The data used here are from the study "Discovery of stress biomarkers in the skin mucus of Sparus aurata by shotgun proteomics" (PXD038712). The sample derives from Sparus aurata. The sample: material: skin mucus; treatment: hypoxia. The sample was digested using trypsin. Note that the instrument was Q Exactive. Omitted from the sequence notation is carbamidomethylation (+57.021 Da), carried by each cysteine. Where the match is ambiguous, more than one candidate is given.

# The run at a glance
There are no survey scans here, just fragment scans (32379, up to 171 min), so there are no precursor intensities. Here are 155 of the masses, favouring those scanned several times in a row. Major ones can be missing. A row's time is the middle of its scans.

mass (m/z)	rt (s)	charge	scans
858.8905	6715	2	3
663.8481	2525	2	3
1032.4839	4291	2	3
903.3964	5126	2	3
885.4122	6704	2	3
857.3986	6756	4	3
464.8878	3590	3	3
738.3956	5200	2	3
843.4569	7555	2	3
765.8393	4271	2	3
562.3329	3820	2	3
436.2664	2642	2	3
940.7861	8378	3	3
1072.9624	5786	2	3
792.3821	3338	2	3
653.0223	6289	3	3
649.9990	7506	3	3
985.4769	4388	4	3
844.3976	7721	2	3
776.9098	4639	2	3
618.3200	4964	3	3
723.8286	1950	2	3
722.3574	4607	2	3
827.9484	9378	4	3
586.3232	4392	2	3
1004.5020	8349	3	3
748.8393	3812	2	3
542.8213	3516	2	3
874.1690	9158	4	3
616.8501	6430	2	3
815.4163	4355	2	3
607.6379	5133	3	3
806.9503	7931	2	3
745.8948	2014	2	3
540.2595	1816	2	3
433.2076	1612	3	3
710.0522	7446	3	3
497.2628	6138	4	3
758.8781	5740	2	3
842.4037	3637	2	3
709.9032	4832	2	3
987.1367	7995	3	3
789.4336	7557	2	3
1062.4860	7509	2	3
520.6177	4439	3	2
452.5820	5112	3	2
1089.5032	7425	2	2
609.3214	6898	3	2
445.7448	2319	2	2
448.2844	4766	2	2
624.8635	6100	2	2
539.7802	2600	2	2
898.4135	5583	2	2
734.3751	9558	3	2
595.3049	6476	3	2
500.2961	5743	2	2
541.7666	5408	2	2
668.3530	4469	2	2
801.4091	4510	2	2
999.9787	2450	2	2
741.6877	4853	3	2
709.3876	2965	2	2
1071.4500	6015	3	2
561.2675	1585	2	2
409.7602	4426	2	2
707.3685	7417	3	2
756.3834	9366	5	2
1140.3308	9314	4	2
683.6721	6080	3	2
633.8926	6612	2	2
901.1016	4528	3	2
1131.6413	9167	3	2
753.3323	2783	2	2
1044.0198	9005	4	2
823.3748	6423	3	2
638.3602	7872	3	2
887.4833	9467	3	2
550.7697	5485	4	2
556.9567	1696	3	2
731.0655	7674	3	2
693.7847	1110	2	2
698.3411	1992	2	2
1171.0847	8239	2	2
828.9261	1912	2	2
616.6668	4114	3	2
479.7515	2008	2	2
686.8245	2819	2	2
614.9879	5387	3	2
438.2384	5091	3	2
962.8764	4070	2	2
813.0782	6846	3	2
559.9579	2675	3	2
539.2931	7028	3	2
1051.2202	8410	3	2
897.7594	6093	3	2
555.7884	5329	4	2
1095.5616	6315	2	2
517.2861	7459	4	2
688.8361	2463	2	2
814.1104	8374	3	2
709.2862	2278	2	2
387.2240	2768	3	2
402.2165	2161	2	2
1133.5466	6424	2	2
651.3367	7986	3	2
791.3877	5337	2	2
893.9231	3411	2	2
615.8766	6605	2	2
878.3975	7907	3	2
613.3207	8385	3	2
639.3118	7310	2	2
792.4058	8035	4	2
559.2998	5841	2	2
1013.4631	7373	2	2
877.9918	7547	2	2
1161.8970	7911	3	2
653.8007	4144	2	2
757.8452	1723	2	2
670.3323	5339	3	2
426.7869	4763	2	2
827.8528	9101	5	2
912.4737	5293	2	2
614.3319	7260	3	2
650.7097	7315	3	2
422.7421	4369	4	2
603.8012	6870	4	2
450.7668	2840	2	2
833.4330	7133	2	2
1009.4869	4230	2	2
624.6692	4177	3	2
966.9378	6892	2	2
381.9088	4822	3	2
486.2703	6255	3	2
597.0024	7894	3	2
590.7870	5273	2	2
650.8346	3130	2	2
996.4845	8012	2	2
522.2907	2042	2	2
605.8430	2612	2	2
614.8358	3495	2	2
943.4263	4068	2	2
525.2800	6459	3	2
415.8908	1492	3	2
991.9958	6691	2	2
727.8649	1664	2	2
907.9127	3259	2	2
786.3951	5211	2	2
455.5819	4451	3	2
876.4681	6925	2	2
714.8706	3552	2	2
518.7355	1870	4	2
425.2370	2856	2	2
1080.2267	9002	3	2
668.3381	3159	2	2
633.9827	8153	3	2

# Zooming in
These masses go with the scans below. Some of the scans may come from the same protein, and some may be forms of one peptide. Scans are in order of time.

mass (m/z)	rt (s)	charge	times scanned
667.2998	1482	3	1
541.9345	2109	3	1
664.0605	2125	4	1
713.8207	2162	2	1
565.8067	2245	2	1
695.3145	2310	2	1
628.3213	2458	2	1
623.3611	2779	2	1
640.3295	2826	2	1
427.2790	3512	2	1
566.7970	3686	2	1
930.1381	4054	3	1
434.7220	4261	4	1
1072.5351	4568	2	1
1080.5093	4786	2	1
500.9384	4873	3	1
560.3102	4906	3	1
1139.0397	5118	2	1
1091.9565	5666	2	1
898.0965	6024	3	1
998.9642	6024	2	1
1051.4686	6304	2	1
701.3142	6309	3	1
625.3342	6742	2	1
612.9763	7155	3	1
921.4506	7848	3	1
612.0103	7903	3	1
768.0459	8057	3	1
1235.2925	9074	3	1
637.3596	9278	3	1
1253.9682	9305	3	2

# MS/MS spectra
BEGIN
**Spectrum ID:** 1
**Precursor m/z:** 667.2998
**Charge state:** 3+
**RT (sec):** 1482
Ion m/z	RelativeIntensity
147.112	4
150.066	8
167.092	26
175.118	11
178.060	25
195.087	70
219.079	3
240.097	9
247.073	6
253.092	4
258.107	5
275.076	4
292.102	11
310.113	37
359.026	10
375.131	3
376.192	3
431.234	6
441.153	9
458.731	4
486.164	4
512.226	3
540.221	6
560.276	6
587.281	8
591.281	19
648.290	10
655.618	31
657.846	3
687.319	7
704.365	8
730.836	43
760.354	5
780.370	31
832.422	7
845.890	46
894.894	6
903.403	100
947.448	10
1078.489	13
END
Ions assigned:
y15(2+) 903.403
b2 195.087
y14(2+) 845.890
y12(2+) 730.836
b3 310.113
y13(2+) 780.370
a2 167.092
b3-18 292.102
y1 175.118
y16(3+) 648.290
b4 441.153
internal EQ-18 240.097
y9(2+) 587.281
y11(2+) 687.319
y15-17(2+) 894.894
y4 560.276
internal DM 247.073
y3 431.234
b5 540.221
internal EQ 258.107
y6 760.354
y7(2+) 458.731
internal HD 253.092
a5 512.226
internal DM-28 219.079
Sequence: GHDMVSAEQERAEEQQR [firm]
Source protein: FinTRIM family, member 83 (ftr83, A0A671U860)

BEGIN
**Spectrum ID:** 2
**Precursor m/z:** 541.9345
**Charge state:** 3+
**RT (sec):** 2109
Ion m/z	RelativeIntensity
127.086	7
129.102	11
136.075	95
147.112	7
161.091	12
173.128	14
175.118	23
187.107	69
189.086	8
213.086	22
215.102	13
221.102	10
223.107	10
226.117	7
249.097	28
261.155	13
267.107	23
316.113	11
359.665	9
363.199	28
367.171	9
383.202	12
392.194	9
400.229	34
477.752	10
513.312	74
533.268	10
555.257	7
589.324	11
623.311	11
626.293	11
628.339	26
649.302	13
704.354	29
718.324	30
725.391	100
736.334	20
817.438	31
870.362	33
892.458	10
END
Ions assigned:
y6 725.391
immonium Y 136.075
y4 513.312
y3 400.229
b8-18 718.324
y6(2+) 363.199
y5 628.339
y1 175.118
internal PD 213.086
b8 736.334
b7 649.302
y3-17 383.202
b4 367.171
b8-18(2+) 359.665
internal PQ 226.117
Sequence: ATHGPGQSYPDLPQR [firm]
Source protein: B30.2/SPRY domain-containing protein (LOC115570627, A0A671Y2X0)
Apparently also in the isolation window: DVDEAYMNK (2+, m/z 542.73): y1 147.112, b2 215.102, y2 261.155, y3 392.194, y4 555.257, y5 626.293, y7 870.362

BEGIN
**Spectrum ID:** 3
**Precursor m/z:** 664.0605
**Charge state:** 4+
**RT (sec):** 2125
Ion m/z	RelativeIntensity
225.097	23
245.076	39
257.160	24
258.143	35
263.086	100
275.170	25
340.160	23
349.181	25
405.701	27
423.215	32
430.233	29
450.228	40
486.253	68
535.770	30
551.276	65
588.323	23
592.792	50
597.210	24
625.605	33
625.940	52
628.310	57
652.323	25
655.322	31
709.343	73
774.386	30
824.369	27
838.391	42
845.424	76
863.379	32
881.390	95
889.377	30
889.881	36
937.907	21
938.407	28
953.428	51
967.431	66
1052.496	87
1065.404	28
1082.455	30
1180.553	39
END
Ions assigned:
y9 881.390
b8 845.424
y7 709.343
y5 551.276
b12(2+) 628.310
b11(2+) 592.792
y4 450.228
b8(2+) 423.215
y9-18 863.379
b10(2+) 535.770
b7 774.386
y8 824.369
y3 349.181
y6 652.323
b5 588.323
internal PQN 340.160
b2 225.097
Sequence: SHLHIGEAPQNAANSSSAGDGTTTSSR [firm]
Source protein: TBC1 domain family member 4 (TBC1D4, A0A671UNP5)

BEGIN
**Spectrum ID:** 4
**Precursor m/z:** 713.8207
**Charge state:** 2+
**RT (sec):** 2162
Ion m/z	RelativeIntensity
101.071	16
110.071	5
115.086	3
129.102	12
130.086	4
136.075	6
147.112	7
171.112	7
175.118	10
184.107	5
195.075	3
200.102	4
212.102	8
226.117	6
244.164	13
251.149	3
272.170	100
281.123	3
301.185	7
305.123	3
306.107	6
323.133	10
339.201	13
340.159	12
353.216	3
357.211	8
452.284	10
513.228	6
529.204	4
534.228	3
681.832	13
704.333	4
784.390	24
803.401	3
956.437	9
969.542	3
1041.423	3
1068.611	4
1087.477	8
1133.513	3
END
Ions assigned:
y2 272.170
y7 784.390
immonium Q 101.071
b3 340.159
y1 175.118
b3-17 323.133
y9 956.437
y10 1087.477
b2 212.102
internal PQ 226.117
internal PNSVD 513.228
a2 184.107
internal PQMGD 529.204
b2-17 195.075
Sequence: NPQMGDPNSVDPR [firm]
Source protein: Formin binding protein 1 (FNBP1, A0A671X6J2)

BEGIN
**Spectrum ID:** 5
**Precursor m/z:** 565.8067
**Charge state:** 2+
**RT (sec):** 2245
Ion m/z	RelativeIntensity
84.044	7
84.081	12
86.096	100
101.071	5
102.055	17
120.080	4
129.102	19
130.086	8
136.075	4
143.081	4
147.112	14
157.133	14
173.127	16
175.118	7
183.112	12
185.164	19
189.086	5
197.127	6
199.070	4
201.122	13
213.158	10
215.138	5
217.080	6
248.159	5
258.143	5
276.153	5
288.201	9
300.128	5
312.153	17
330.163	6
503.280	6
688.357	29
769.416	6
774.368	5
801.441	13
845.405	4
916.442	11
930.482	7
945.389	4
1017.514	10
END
Ions assigned:
immonium L/I 86.096
y6 688.357
y1-18 129.102
b3-18 312.153
immonium E 102.055
a2 173.127
y1 147.112
y7 801.441
b2 201.122
b2-18 183.112
immonium K-17 84.081
y9 1017.514
y1-17 130.086
y8 930.482
immonium E-18 84.044
b3 330.163
y4 503.280
internal SE 217.080
internal SE-28 189.086
immonium Q 101.071
internal GQN 300.128
y2 276.153
y2-18 258.143
internal SE-18 199.070
Sequence: LSEIGQNIEK [firm]
Source protein: Formin binding protein 1 (FNBP1, A0A671X6J2)

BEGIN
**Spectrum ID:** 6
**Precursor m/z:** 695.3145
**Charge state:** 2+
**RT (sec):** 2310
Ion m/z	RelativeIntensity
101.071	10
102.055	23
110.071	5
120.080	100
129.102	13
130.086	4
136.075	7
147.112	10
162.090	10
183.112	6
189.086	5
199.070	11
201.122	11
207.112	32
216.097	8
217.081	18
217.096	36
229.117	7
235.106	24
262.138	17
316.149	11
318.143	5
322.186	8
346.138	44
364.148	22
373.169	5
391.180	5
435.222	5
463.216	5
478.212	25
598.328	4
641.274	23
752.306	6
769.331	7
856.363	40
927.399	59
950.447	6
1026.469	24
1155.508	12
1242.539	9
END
Ions assigned:
immonium F 120.080
y8 927.399
b3-18 346.138
y7 856.363
b2-18 217.096
a2 207.112
y4 478.212
b2 235.106
y9 1026.469
y5 641.274
immonium E 102.055
b3 364.148
internal SE 217.081
y2 262.138
y1-18 129.102
y10 1155.508
internal SEV 316.149
internal SE-18 199.070
internal EV-28 201.122
y1 147.112
immonium Q 101.071
y11 1242.539
internal SQ 216.097
y6 769.331
internal EV 229.117
immonium Y 136.075
y6-17 752.306
b4 463.216
internal SE-28 189.086
y3 391.180
a4 435.222
y3-18 373.169
y1-17 130.086
Sequence: FSEVASQYSEDK [firm]
Source protein: Peptidyl-prolyl cis-trans isomerase (PIN4, A0A671Z3D5)

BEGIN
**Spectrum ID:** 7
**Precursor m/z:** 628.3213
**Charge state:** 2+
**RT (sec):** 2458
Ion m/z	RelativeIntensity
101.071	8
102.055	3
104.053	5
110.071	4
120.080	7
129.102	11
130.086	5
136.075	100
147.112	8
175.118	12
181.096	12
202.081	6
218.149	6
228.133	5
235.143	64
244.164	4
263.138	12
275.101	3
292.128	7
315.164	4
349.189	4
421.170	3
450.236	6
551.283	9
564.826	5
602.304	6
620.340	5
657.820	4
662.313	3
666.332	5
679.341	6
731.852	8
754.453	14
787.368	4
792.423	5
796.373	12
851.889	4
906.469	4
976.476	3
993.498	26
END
Ions assigned:
immonium Y 136.075
a2 235.143
y9 993.498
b2 263.138
y1-18 129.102
y5 551.283
y1 147.112
immonium Q 101.071
y6 679.341
internal SN 202.081
y4 450.236
y2 218.149
y7 792.423
y1-17 130.086
internal NL 228.133
immonium M 104.053
internal SNL 315.164
y3 349.189
y8 906.469
y6-17 662.313
y9-17 976.476
Sequence: YVSNLQTTMAK [firm]
Source protein: a variant or close relative of B30.2/SPRY domain-containing protein (LOC115570627, A0A671Y2X0)

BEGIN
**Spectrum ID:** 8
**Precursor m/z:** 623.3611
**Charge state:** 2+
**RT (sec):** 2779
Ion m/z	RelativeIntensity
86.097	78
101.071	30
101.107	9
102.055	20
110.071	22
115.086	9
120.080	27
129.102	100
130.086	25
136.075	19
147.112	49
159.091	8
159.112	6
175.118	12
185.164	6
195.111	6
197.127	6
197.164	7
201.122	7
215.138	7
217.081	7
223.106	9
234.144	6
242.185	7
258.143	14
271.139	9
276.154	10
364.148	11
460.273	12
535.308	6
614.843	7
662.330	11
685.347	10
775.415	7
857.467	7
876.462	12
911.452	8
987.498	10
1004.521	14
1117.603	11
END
Ions assigned:
y1-18 129.102
immonium L/I 86.097
y1 147.112
immonium Q 101.071
y1-17 130.086
immonium E 102.055
y9 1004.521
y2-18 258.143
y8 876.462
y4 460.273
y6 662.330
y10 1117.603
y9-17 987.498
y2 276.154
a1 101.107
internal IS 201.122
b8 857.467
internal TI 215.138
precursor-17(2+) 614.843
b2 242.185
y7 775.415
internal TI-18 197.127
Sequence: KLQTISDALEK [good]
Source protein: Beta-galactosidase (GLB1, A0A671UKD2)

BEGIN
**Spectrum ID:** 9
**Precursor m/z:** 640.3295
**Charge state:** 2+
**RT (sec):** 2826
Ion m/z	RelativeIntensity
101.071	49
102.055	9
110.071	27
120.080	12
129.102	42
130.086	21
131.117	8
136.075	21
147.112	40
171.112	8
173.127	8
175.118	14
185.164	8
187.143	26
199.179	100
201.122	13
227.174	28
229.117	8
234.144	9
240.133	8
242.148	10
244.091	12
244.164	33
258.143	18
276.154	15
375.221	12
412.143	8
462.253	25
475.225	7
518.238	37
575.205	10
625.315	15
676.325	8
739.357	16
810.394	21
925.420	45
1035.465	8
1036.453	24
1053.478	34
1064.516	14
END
Ions assigned:
a2 199.179
immonium Q 101.071
y8 925.420
y1-18 129.102
y1 147.112
y9-18(2+) 518.238
y9 1053.478
b2 227.174
y4 462.253
y9-17 1036.453
immonium Y 136.075
y1-17 130.086
y7 810.394
y2-18 258.143
y6 739.357
y5 625.315
y2 276.154
internal VE-28 201.122
y3 375.221
internal QD 244.091
internal LQ 242.148
immonium E 102.055
internal VE 229.117
y9-18 1035.465
Sequence: LLQDANYSVEK [firm]
Source protein: Caseinolytic mitochondrial matrix peptidase chaperone subunit X (CLPX, A0A671V912)

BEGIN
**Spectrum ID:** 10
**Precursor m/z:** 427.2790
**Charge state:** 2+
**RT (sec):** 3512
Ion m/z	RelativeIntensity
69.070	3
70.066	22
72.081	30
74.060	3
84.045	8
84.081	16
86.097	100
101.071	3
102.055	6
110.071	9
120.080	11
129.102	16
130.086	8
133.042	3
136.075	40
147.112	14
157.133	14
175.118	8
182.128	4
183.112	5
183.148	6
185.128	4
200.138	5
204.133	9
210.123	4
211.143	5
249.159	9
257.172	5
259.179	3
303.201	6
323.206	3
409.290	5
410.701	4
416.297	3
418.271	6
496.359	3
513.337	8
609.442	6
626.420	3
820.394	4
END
Ions assigned:
immonium L/I 86.097
immonium V 72.081
immonium P 70.066
immonium K-17 84.081
y1-18 129.102
y1 147.112
y2 204.133
y1-17 130.086
y5 513.337
immonium Q-17 84.045
y3 303.201
precursor-18(2+) 418.271
internal LP-28 183.148
a2 200.138
internal LP 211.143
y5(2+) 257.172
b2-18 210.123
b3-18 323.206
a1 101.071
y6 626.420
Sequence: QVLPIVGK [firm]
Source protein: Formin binding protein 1 (FNBP1, A0A671X6J2)

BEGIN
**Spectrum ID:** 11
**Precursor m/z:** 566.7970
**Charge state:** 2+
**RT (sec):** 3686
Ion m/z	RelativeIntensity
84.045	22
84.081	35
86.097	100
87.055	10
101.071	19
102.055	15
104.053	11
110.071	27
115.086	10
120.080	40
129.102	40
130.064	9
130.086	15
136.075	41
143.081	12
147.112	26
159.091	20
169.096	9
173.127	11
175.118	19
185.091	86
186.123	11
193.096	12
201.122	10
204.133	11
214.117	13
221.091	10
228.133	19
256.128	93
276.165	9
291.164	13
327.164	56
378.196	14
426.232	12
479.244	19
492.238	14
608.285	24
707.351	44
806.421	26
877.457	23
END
Ions assigned:
b3 256.128
b2 185.091
b4 327.164
y7 707.351
y1-18 129.102
immonium K-17 84.081
y8 806.421
y1 147.112
y6 608.285
y9 877.457
immonium E-18 84.045
a3 228.133
y5 479.244
y1-17 130.086
immonium E 102.055
y4 378.196
y3 291.164
internal AAA 214.117
b5 426.232
internal AA 143.081
y2-18 186.123
y2 204.133
internal AA-28 115.086
Sequence: (+42.01)-AAAAVVETSSGK [firm]
Source protein: Biogenesis of lysosome-related organelles complex 1 subunit 7 (SNAPIN, A0A671WD20)

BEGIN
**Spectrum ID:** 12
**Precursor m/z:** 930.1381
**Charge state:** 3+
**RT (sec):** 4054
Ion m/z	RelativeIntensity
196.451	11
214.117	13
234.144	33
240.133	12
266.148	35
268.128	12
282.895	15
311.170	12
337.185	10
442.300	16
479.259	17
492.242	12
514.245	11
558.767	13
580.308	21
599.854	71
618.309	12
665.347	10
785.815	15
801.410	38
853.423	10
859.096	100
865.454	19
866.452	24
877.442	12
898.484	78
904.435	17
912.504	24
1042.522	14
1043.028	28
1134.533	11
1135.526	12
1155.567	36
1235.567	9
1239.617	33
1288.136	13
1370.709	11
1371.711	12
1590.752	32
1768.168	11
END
Ions assigned:
y27(3+) 859.096
y8 898.484
y24(2+) 1155.567
internal APP 266.148
y2 234.144
y26(2+) 1239.617
y22(2+) 13C 1043.028
b6 479.259
y22(2+) 1042.522
y27(2+) 1288.136
b3 214.117
b4 311.170
y13 13C 1371.711
internal PPAPE 492.242
internal AAP 240.133
y13 1370.709
internal PPLLED 665.347
internal AAPP 337.185
Sequence: AAAPPAPEPAAASSSAASGAEKPPLLEDSK [good]
Source protein: Peroxisomal biogenesis factor 19 (PEX19, A0A671WBX6)

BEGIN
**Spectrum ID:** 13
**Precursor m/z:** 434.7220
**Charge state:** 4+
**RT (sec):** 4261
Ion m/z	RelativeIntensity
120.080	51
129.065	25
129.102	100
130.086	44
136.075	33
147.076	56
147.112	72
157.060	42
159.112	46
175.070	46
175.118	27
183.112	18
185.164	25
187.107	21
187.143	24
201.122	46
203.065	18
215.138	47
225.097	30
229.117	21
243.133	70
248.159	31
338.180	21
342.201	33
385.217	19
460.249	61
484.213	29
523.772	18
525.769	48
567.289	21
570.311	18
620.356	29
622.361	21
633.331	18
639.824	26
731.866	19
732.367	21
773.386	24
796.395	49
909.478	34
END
Ions assigned:
y1-18 129.102
y1 147.112
immonium F 120.080
y6 796.395
a2 159.112
y1-17 130.086
y7 909.478
immonium Y 136.075
y2 248.159
y12(2+) 13C 732.367
y9(2+) 567.289
internal LSH 338.180
b2 187.107
y3 385.217
y12(2+) 731.866
y5 633.331
y8(2+) 523.772
Sequence: VSSDTLSHIYTFHTK [firm]
Source protein: B30.2/SPRY domain-containing protein (LOC115570627, A0A671Y2X0)

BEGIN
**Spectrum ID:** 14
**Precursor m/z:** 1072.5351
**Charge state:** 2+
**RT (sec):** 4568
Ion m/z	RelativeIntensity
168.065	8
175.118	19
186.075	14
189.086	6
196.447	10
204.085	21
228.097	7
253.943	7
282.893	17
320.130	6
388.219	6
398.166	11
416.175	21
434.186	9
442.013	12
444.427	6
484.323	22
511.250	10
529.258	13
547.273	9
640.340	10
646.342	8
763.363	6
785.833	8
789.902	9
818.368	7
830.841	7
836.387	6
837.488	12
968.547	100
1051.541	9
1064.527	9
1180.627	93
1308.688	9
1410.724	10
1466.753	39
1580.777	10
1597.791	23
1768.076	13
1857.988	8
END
Ions assigned:
y9 968.547
y11 1180.627
y14 1466.753
y15 1597.791
y4 484.323
b5-18 416.175
y1 175.118
b6-18 529.258
y15-17 1580.777
b6 547.273
y12 1308.688
b5 434.186
b9-18 818.368
b2 189.086
Sequence: STSSAIMGTQPDPSATQPIVR [good]
Source protein: RAB3A interacting protein (rabin3) (rab3ip, A0A671Y7X1)

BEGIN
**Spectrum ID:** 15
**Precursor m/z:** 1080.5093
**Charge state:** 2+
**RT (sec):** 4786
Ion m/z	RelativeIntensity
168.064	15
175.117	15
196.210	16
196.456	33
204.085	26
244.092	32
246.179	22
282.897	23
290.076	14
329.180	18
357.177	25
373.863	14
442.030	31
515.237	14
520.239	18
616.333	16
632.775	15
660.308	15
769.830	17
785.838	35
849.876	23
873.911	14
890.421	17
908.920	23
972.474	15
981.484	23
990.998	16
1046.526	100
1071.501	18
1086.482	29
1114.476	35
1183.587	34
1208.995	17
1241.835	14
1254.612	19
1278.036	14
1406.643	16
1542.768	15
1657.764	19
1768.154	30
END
Ions assigned:
y12 1046.526
b11 1114.476
y13 1183.587
b3 244.092
a11 1086.482
b4 357.177
b19(2+) 849.876
y14 1254.612
precursor-18(2+) 1071.501
a4 329.180
Sequence: AGDLFSAEDAHPTGTGGGGIMAK [good]
Source protein: PRA1 family protein (RABAC1, A0A671Z124)

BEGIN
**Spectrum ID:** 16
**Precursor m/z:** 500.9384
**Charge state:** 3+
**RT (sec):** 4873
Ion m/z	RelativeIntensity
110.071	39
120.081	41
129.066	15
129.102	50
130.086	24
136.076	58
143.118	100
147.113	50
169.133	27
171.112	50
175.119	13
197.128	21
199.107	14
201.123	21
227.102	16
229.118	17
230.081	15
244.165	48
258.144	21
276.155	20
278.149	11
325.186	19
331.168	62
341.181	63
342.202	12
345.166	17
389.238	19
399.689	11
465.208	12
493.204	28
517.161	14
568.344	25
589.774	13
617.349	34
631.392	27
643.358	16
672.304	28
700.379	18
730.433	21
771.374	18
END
Ions assigned:
y1-18 129.102
y1 147.113
y5 617.349
b6 672.304
y1-17 130.086
y2-18 258.144
y6 730.433
y2 276.155
y3 389.238
y12(2+) 700.379
b7 771.374
y11(2+) 643.358
internal LDL 342.202
Sequence: TNDRGQVLDLLEK [firm]
Source protein: GTPase IMAP family member 7-like (LOC115578034, A0A671XGK6)

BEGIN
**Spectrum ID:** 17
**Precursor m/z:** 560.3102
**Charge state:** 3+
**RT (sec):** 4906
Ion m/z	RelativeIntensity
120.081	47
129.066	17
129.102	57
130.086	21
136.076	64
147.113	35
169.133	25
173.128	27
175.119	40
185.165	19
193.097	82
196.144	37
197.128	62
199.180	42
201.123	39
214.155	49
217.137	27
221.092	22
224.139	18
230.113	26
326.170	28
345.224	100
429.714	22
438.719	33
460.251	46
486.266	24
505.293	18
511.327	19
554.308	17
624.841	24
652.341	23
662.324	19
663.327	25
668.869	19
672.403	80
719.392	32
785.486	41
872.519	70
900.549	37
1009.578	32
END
Ions assigned:
y3 345.224
y6 672.403
y8 872.519
a2 214.155
y4 460.251
y7 785.486
y1 175.119
internal SI 201.123
b8-18(2+) 438.719
y9 1009.578
y13(2+) 719.392
b3-17 326.170
internal SI-28 173.128
y11-17(2+) 624.841
b6-18 652.341
y12(2+) 668.869
b2-18 224.139
y9(2+) 505.293
precursor-18(3+) 554.308
Sequence: QLTAQQHSILVDLGR [firm]
Source protein: TBC1 domain family member 4 (TBC1D4, A0A671UNP5)

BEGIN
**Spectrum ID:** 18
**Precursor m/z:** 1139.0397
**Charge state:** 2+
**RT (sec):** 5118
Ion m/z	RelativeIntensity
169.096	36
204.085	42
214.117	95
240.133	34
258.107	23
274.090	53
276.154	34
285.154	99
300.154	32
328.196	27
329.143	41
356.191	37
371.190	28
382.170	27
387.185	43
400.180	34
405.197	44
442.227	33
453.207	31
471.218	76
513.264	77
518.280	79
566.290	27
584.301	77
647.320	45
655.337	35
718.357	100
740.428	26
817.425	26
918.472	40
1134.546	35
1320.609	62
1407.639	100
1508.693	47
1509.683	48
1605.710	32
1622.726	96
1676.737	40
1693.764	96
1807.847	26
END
Ions assigned:
y6 718.357
y13 1407.639
b4 285.154
y16 1693.764
y15 1622.726
b3 214.117
y4 518.280
b7 584.301
b6 471.218
y12 1320.609
y14 1508.693
y5 647.320
y3 405.197
y3-18 387.185
internal AAAD 329.143
y16-17 1676.737
y8 918.472
b5 356.191
b8 655.337
y10 1134.546
y2 276.154
internal ADL 300.154
y15-17 1605.710
b6-18 453.207
internal AADL 371.190
a5 328.196
b7-18 566.290
y7 817.425
internal AAD 258.107
Sequence: AAAAADLANTSGETDTVAEIEEK [firm]
Source protein: Caseinolytic mitochondrial matrix peptidase chaperone subunit X (CLPX, A0A671V912)

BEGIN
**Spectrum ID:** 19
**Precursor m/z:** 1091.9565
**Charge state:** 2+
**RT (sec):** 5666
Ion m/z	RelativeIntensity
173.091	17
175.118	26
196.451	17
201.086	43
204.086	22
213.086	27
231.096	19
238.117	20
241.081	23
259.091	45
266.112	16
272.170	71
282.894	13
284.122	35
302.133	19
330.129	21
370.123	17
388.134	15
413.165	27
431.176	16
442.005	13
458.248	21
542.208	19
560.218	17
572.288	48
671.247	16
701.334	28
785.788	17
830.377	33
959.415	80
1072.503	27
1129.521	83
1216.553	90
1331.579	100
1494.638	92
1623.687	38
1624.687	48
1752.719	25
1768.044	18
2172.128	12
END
Ions assigned:
y11 1331.579
y12 1494.638
y10 1216.553
y9 1129.521
y7 959.415
y2 272.170
y13 13C 1624.687
y4 572.288
internal EE 259.091
internal AE 201.086
y13 1623.687
b3-18 284.122
y6 830.377
y5 701.334
b2-18 213.086
b4-18 413.165
y8 1072.503
y1 175.118
y14 1752.719
internal EE-18 241.081
y3 458.248
internal AEE 330.129
b2 231.096
b3 302.133
b5-18 542.208
internal EEE-18 370.123
internal TA 173.091
b5 560.218
b4 431.176
b6-18 671.247
internal EEE 388.134
Sequence: ETAEEEYDSGIEEENWPR [firm]
Source protein: Caseinolytic mitochondrial matrix peptidase chaperone subunit X (CLPX, A0A671V912)

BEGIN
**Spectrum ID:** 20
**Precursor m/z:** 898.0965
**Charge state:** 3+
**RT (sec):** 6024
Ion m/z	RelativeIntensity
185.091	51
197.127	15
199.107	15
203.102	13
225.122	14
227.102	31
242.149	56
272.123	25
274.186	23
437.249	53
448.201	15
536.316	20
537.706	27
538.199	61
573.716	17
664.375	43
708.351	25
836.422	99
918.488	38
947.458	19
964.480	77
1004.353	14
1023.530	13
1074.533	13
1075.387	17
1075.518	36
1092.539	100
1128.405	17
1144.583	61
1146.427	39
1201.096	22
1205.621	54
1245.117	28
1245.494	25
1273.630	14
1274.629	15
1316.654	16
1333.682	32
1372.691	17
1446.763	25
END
Ions assigned: -
Sequence: unidentified
Part of the spectrum fits: TGSDNADNGGNAAVLQLQQGDQVYVR (3+, m/z 897.43): y2 274.186, y3 437.249, y4 536.316, y5 664.375, y7 836.422, y8 964.480, y9 1092.539, y10 1205.621, y11 1333.682, y12 1446.763

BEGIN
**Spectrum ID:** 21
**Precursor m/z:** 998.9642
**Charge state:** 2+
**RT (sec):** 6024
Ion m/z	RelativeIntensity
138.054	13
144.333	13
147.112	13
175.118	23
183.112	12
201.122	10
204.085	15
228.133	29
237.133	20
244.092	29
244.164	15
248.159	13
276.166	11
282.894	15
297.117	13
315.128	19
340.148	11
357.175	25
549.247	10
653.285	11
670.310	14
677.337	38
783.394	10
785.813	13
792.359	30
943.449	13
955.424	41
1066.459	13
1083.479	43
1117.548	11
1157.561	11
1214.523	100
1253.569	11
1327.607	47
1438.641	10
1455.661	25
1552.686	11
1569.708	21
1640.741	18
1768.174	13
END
Ions assigned:
y9 1214.523
y10 1327.607
y8 1083.479
y7 955.424
y5 677.337
y6 792.359
b2 228.133
internal NE 244.092
b3 357.175
y11 1455.661
y1 175.118
y12 1569.708
internal NEA 315.128
y13 1640.741
b6 670.310
y8-17 1066.459
internal NEA-18 297.117
y2 276.166
b6-17 653.285
y12-17 1552.686
b3-17 340.148
b7 783.394
y11-17 1438.641
Sequence: INEANQLMQYDQCLTR [firm]
Source protein: Polypeptide N-acetylgalactosaminyltransferase (GALNT7, A0A671V8W3)

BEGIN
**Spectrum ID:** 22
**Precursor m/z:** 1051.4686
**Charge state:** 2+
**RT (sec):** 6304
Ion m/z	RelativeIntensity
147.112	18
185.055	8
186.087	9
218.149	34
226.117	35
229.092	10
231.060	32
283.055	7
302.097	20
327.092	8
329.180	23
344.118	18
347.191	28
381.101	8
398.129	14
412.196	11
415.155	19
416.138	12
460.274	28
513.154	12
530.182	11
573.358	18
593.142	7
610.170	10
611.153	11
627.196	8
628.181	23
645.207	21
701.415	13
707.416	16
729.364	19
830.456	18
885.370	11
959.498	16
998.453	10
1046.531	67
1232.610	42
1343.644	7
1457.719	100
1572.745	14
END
Ions assigned:
y12 1457.719
y9 1046.531
y10 1232.610
internal PQ 226.117
y2 218.149
b2 231.060
y3 347.191
y4 460.274
y3-18 329.180
b6-17 628.181
b6 645.207
b3 302.097
internal DANN 415.155
y12(2+) 729.364
y1 147.112
internal NND 344.118
y5 573.358
y7 830.456
y8 959.498
b4-18 398.129
y13 1572.745
y6 701.415
b4 416.138
b5-17 513.154
b5 530.182
internal PQW 412.196
internal NN 229.092
internal AN 186.087
b6-18 627.196
y11-17 1343.644
Sequence: DDANNDPQWSEEQLLEAK [firm]
Source protein: PurE domain-containing protein (PAICS, A0A671TYT7)

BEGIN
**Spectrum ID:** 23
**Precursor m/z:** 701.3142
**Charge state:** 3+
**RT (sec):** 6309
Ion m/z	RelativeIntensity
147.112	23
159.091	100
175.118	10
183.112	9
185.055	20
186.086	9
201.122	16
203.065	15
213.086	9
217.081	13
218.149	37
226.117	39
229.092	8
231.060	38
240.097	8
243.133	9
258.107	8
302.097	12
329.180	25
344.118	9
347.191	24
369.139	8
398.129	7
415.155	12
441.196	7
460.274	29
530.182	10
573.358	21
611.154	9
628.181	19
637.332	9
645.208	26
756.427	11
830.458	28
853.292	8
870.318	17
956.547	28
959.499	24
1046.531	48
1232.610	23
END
The same neutral mass as scan 22, in a different charge state and at about the same time. The peaks in common include scan 22's y2, y3, y4, y5, y7, y8, y9 and y10.
Ions assigned:
immonium W 159.091
y9 1046.531
internal PQ 226.117
b2 231.060
y2 218.149
y4 460.274
y7 830.458
b6 645.208
y3-18 329.180
y3 347.191
y8 959.499
y10 1232.610
y1 147.112
y5 573.358
b6-17 628.181
b8 870.318
y2-17 201.122
a2 203.065
internal SE 217.081
b3 302.097
internal DANN 415.155
b5 530.182
internal LE 243.133
internal AN 186.086
internal DP 213.086
internal NND 344.118
b8-17 853.292
internal EQ 258.107
internal EQ-18 240.097
internal NN 229.092
b4-18 398.129
Sequence: DDANNDPQWSEEQLLEAK [firm]
Source protein: PurE domain-containing protein (PAICS, A0A671TYT7)

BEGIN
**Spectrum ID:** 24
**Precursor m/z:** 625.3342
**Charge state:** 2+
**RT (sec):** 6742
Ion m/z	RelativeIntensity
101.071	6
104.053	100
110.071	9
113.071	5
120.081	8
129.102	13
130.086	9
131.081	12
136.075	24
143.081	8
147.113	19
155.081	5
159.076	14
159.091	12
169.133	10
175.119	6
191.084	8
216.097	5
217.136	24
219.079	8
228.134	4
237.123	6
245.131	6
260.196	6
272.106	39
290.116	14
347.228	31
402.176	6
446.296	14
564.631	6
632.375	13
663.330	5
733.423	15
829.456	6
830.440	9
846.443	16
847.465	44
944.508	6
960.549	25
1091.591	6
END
Ions assigned:
immonium M 104.053
y7 847.465
b3-18 272.106
y3 347.228
y8 960.549
internal ML-28 217.136
y1 147.113
y6 733.423
y4 446.296
b2 159.076
b3 290.116
y1-18 129.102
y5 632.375
a2 131.081
immonium W 159.091
y7-17 830.440
y1-17 130.086
internal SM-28 191.084
internal SM 219.079
y2 260.196
internal NTW 402.176
internal ML 245.131
y7-18 829.456
y9 1091.591
internal NT 216.097
internal LN 228.134
Sequence: ASMLNTWVSLK [firm]
Source protein: PurE domain-containing protein (PAICS, A0A671TYT7)

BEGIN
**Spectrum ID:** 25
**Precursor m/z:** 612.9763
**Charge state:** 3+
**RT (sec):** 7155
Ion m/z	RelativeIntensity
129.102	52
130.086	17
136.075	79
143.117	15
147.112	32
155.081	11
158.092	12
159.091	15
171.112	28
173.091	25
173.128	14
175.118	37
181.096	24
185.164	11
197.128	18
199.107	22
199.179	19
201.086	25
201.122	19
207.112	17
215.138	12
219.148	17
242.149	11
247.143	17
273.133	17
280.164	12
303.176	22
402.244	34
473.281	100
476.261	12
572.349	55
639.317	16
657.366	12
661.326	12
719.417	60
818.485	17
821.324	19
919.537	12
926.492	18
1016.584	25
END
Ions assigned:
y5 473.281
immonium Y 136.075
y7 719.417
y6 572.349
y1 175.118
y4 402.244
internal VA 171.112
a2 173.091
b2 201.086
y10 1016.584
internal PT-18 181.096
internal PT 199.107
y3 303.176
internal TV 201.122
b8 821.324
internal VP 197.128
internal VF 247.143
y8 818.485
internal VF-28 219.148
internal VA-28 143.117
internal TV-28 173.128
y1-17 158.092
y9 919.537
internal AVA 242.149
Sequence: AEYEGDGVPTVFVAVAGR [firm]
Source protein: PurE domain-containing protein (PAICS, A0A671TYT7)

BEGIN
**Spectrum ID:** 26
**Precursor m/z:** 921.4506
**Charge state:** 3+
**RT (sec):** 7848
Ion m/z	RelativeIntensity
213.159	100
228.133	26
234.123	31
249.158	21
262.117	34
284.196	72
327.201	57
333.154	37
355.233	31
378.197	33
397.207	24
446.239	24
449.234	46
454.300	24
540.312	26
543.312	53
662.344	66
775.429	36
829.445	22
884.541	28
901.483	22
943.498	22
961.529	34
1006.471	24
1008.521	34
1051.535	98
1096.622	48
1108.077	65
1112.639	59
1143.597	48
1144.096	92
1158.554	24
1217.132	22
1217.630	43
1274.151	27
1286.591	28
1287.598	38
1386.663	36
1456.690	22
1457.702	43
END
Ions assigned:
y5-18 543.312
y10 1096.622
y8 884.541
y10-17(2+) 540.312
b8 1006.471
Sequence: LSRDQMFQVQGCSEPDPLLATLEK [tentative]
Source protein: Protein phosphatase 6, regulatory subunit 3 (PPP6R3, A0A671XV44), if the peptide is right
Apparently also in the isolation window: VLNFALSEEVRPQDTVSVIGGVAGSSK (3+, m/z 920.49): b2 213.159, b3 327.201, y4 378.197, y5 449.234, y8 662.344, y9 775.429, y11 961.529

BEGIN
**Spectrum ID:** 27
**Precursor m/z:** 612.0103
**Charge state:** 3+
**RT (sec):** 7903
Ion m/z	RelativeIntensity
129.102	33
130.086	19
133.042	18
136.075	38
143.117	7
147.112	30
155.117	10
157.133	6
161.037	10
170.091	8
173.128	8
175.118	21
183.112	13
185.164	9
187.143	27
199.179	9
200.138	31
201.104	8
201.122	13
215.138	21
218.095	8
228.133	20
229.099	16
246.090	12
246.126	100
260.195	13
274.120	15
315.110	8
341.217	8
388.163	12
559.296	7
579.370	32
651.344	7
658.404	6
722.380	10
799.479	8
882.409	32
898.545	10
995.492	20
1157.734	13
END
Ions assigned:
a2 246.126
y1-18 129.102
y11(2+) 579.370
y1 147.112
y1-17 130.086
a1 133.042
b2 274.120
y11 1157.734
y2 260.195
b3 388.163
y13(2+) 658.404
Sequence: CINMSAPGPHAILLVIK [good]
Source protein: GTPase IMAP family member 7-like (LOC115578034, A0A671XGK6)

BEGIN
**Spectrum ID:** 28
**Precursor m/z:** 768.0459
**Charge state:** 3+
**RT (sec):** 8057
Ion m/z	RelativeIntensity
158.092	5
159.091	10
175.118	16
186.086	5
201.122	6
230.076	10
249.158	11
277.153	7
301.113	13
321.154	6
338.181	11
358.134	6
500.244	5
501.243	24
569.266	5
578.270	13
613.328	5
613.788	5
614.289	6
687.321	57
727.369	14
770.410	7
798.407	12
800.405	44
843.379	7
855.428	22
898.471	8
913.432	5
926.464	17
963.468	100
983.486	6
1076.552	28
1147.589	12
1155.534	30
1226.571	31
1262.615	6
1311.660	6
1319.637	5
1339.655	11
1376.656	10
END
Ions assigned: -
Sequence: no confident match

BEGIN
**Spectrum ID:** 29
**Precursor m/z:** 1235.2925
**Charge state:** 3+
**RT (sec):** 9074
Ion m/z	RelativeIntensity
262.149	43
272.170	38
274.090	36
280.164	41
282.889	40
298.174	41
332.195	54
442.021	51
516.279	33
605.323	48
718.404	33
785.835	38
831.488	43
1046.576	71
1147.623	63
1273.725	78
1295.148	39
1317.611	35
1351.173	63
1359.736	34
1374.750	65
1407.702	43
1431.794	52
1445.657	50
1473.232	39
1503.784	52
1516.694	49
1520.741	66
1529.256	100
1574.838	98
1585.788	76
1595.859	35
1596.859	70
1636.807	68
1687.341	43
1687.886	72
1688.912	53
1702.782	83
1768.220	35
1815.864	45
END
Ions assigned:
y27(2+) 1529.256
y14 1574.838
y28(2+) 1585.788
y9 1046.576
y27-17(2+) 1520.741
y12 1374.750
y10 1147.623
y24(2+) 1351.173
b3 332.195
y13 1503.784
y5 605.323
y2 262.149
y25(2+) 1407.702
y7 831.488
b5-18 516.279
y6 718.404
Sequence: AFLTTLNELNDYAGQHEVIAENLTSQIITELSR [good]
Source protein: Formin binding protein 1 (FNBP1, A0A671X6J2)

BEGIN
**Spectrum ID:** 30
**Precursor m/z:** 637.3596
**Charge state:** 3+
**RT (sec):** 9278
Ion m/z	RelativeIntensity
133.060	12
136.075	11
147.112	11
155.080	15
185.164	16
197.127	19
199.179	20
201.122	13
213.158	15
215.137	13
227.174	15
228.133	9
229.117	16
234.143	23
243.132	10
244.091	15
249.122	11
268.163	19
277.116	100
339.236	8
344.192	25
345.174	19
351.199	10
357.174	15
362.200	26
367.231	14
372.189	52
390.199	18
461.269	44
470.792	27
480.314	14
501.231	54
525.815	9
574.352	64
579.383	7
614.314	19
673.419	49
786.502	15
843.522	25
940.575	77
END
Ions assigned:
internal FE 277.116
y9 940.575
y5 574.352
b4 501.231
b3 372.189
y6 673.419
y4 461.269
y9(2+) 470.792
y3 362.200
y8 843.522
a3 344.192
y2 234.143
internal LL-28 199.179
a2 197.127
y3-17 345.174
internal PGL 268.163
b5 614.314
internal IFE 390.199
internal LV-28 185.164
internal LD 229.117
internal PG 155.080
internal LL 227.174
y7 786.502
internal DQ 244.091
internal LV 213.158
internal LDQ 357.174
internal PGLVL 480.314
internal PGLV 367.231
internal EL-28 215.137
internal LD-28 201.122
y1 147.112
internal FE-28 249.122
internal EL 243.132
internal VQ 228.133
y10-18(2+) 525.815
internal PGLVLV 579.383
Sequence: (-17.03)-QIFELLDQPGLVLVQSK [firm]
Source protein: PurE domain-containing protein (PAICS, A0A671TYT7)

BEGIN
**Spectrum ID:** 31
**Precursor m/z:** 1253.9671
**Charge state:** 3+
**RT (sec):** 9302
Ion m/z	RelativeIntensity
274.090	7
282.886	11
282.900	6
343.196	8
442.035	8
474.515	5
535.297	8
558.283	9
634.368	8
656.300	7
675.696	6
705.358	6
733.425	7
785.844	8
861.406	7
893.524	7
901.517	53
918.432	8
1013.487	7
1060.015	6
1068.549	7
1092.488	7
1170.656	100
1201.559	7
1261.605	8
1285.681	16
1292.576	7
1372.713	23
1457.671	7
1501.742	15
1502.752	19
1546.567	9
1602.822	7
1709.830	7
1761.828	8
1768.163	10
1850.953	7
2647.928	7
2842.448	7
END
Ions assigned:
y11 1170.656
y8 901.517
b5 558.283
y4 535.297
y5 634.368
b3 343.196
b8-18 861.406
y6 733.425
b6 705.358
Sequence: TIQNTFSSRVN(+0.98)DFTMILFTVESGPTAPAVVNFVR [tentative]; or TIQNTFSSRVNDFTMILFTVESGPTAPAVVNFVR with an M+1 precursor [speculative]
A deamidated peptide is hard to tell from a heavier isotope of the unmodified one.
Source protein: AIG1-type G domain-containing protein (A0A671UBE0), if the peptide is right

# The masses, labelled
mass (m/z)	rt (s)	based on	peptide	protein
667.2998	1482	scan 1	GHDMVSAEQERAEEQQR	ftr83
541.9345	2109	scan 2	ATHGPGQSYPDLPQR	B30.2/SPRY domain-containing protein (A0A671Y2X0)
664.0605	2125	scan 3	SHLHIGEAPQNAANSSSAGDGTTTSSR	TBC1D4
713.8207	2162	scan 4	NPQMGDPNSVDPR	FNBP1
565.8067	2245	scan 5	LSEIGQNIEK	FNBP1
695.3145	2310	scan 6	FSEVASQYSEDK	PIN4
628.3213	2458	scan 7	YVSNLQTTMAK	a variant or close relative of B30.2/SPRY domain-containing protein (A0A671Y2X0)
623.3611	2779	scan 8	KLQTISDALEK	GLB1
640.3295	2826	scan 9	LLQDANYSVEK	CLPX
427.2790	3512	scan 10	QVLPIVGK	FNBP1
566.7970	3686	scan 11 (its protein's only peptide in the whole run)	(+42.01)-AAAAVVETSSGK	SNAPIN (rests on one peptide)
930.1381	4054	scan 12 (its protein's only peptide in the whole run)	AAAPPAPEPAAASSSAASGAEKPPLLEDSK	PEX19 (rests on one peptide)
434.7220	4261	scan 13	VSSDTLSHIYTFHTK	B30.2/SPRY domain-containing protein (A0A671Y2X0)
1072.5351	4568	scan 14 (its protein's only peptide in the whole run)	STSSAIMGTQPDPSATQPIVR	rab3ip (rests on one peptide)
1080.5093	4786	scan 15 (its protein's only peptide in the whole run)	AGDLFSAEDAHPTGTGGGGIMAK	RABAC1 (rests on one peptide)
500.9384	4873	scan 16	TNDRGQVLDLLEK	GTPase IMAP family member 7-like (A0A671XGK6)
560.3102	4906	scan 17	QLTAQQHSILVDLGR	TBC1D4
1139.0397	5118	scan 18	AAAAADLANTSGETDTVAEIEEK	CLPX
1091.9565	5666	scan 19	ETAEEEYDSGIEEENWPR	CLPX
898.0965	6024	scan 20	unknown	-
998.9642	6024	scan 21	INEANQLMQYDQCLTR	GALNT7
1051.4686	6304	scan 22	DDANNDPQWSEEQLLEAK	PAICS
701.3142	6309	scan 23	DDANNDPQWSEEQLLEAK	PAICS
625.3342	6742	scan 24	ASMLNTWVSLK	PAICS
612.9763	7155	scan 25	AEYEGDGVPTVFVAVAGR	PAICS
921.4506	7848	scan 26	LSRDQMFQVQGCSEPDPLLATLEK (uncertain)	PPP6R3, if the peptide is right
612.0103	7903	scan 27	CINMSAPGPHAILLVIK	GTPase IMAP family member 7-like (A0A671XGK6)
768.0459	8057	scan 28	unknown	-
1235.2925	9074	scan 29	AFLTTLNELNDYAGQHEVIAENLTSQIITELSR	FNBP1
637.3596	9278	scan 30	(-17.03)-QIFELLDQPGLVLVQSK	PAICS
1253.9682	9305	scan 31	TIQNTFSSRVN(+0.98)DFTMILFTVESGPTAPAVVNFVR (only a guess)	AIG1-type G domain-containing protein (A0A671UBE0), if the peptide is right

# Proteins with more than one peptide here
- Scans 2, 7 and 13: 3 peptides of B30.2/SPRY domain-containing protein (LOC115570627, A0A671Y2X0) or of its close relatives.
- Scans 3 and 17: 2 peptides of TBC1 domain family member 4 (TBC1D4, A0A671UNP5). These scans cover residues 436-462 and 798-812 of its 1137 residues.
- Scans 4, 5, 10 and 29: 4 peptides of Formin binding protein 1 (FNBP1, A0A671X6J2). These scans cover residues 96-128, 264-271 and 493-515 of its 665 residues.
- Scans 9, 18 and 19: 3 peptides of Caseinolytic mitochondrial matrix peptidase chaperone subunit X (CLPX, A0A671V912). These scans cover residues 320-330, 434-456 and 590-607 of its 614 residues.
- Scans 16 and 27: 2 peptides of GTPase IMAP family member 7-like (LOC115578034, A0A671XGK6). These scans cover residues 102-118 and 189-201 of its 317 residues.
- Scans 22, 23, 24, 25 and 30: 4 peptides of PurE domain-containing protein (PAICS, A0A671TYT7). These scans cover residues 634-650, 746-763, 928-945 and 1018-1028 of its 1039 residues.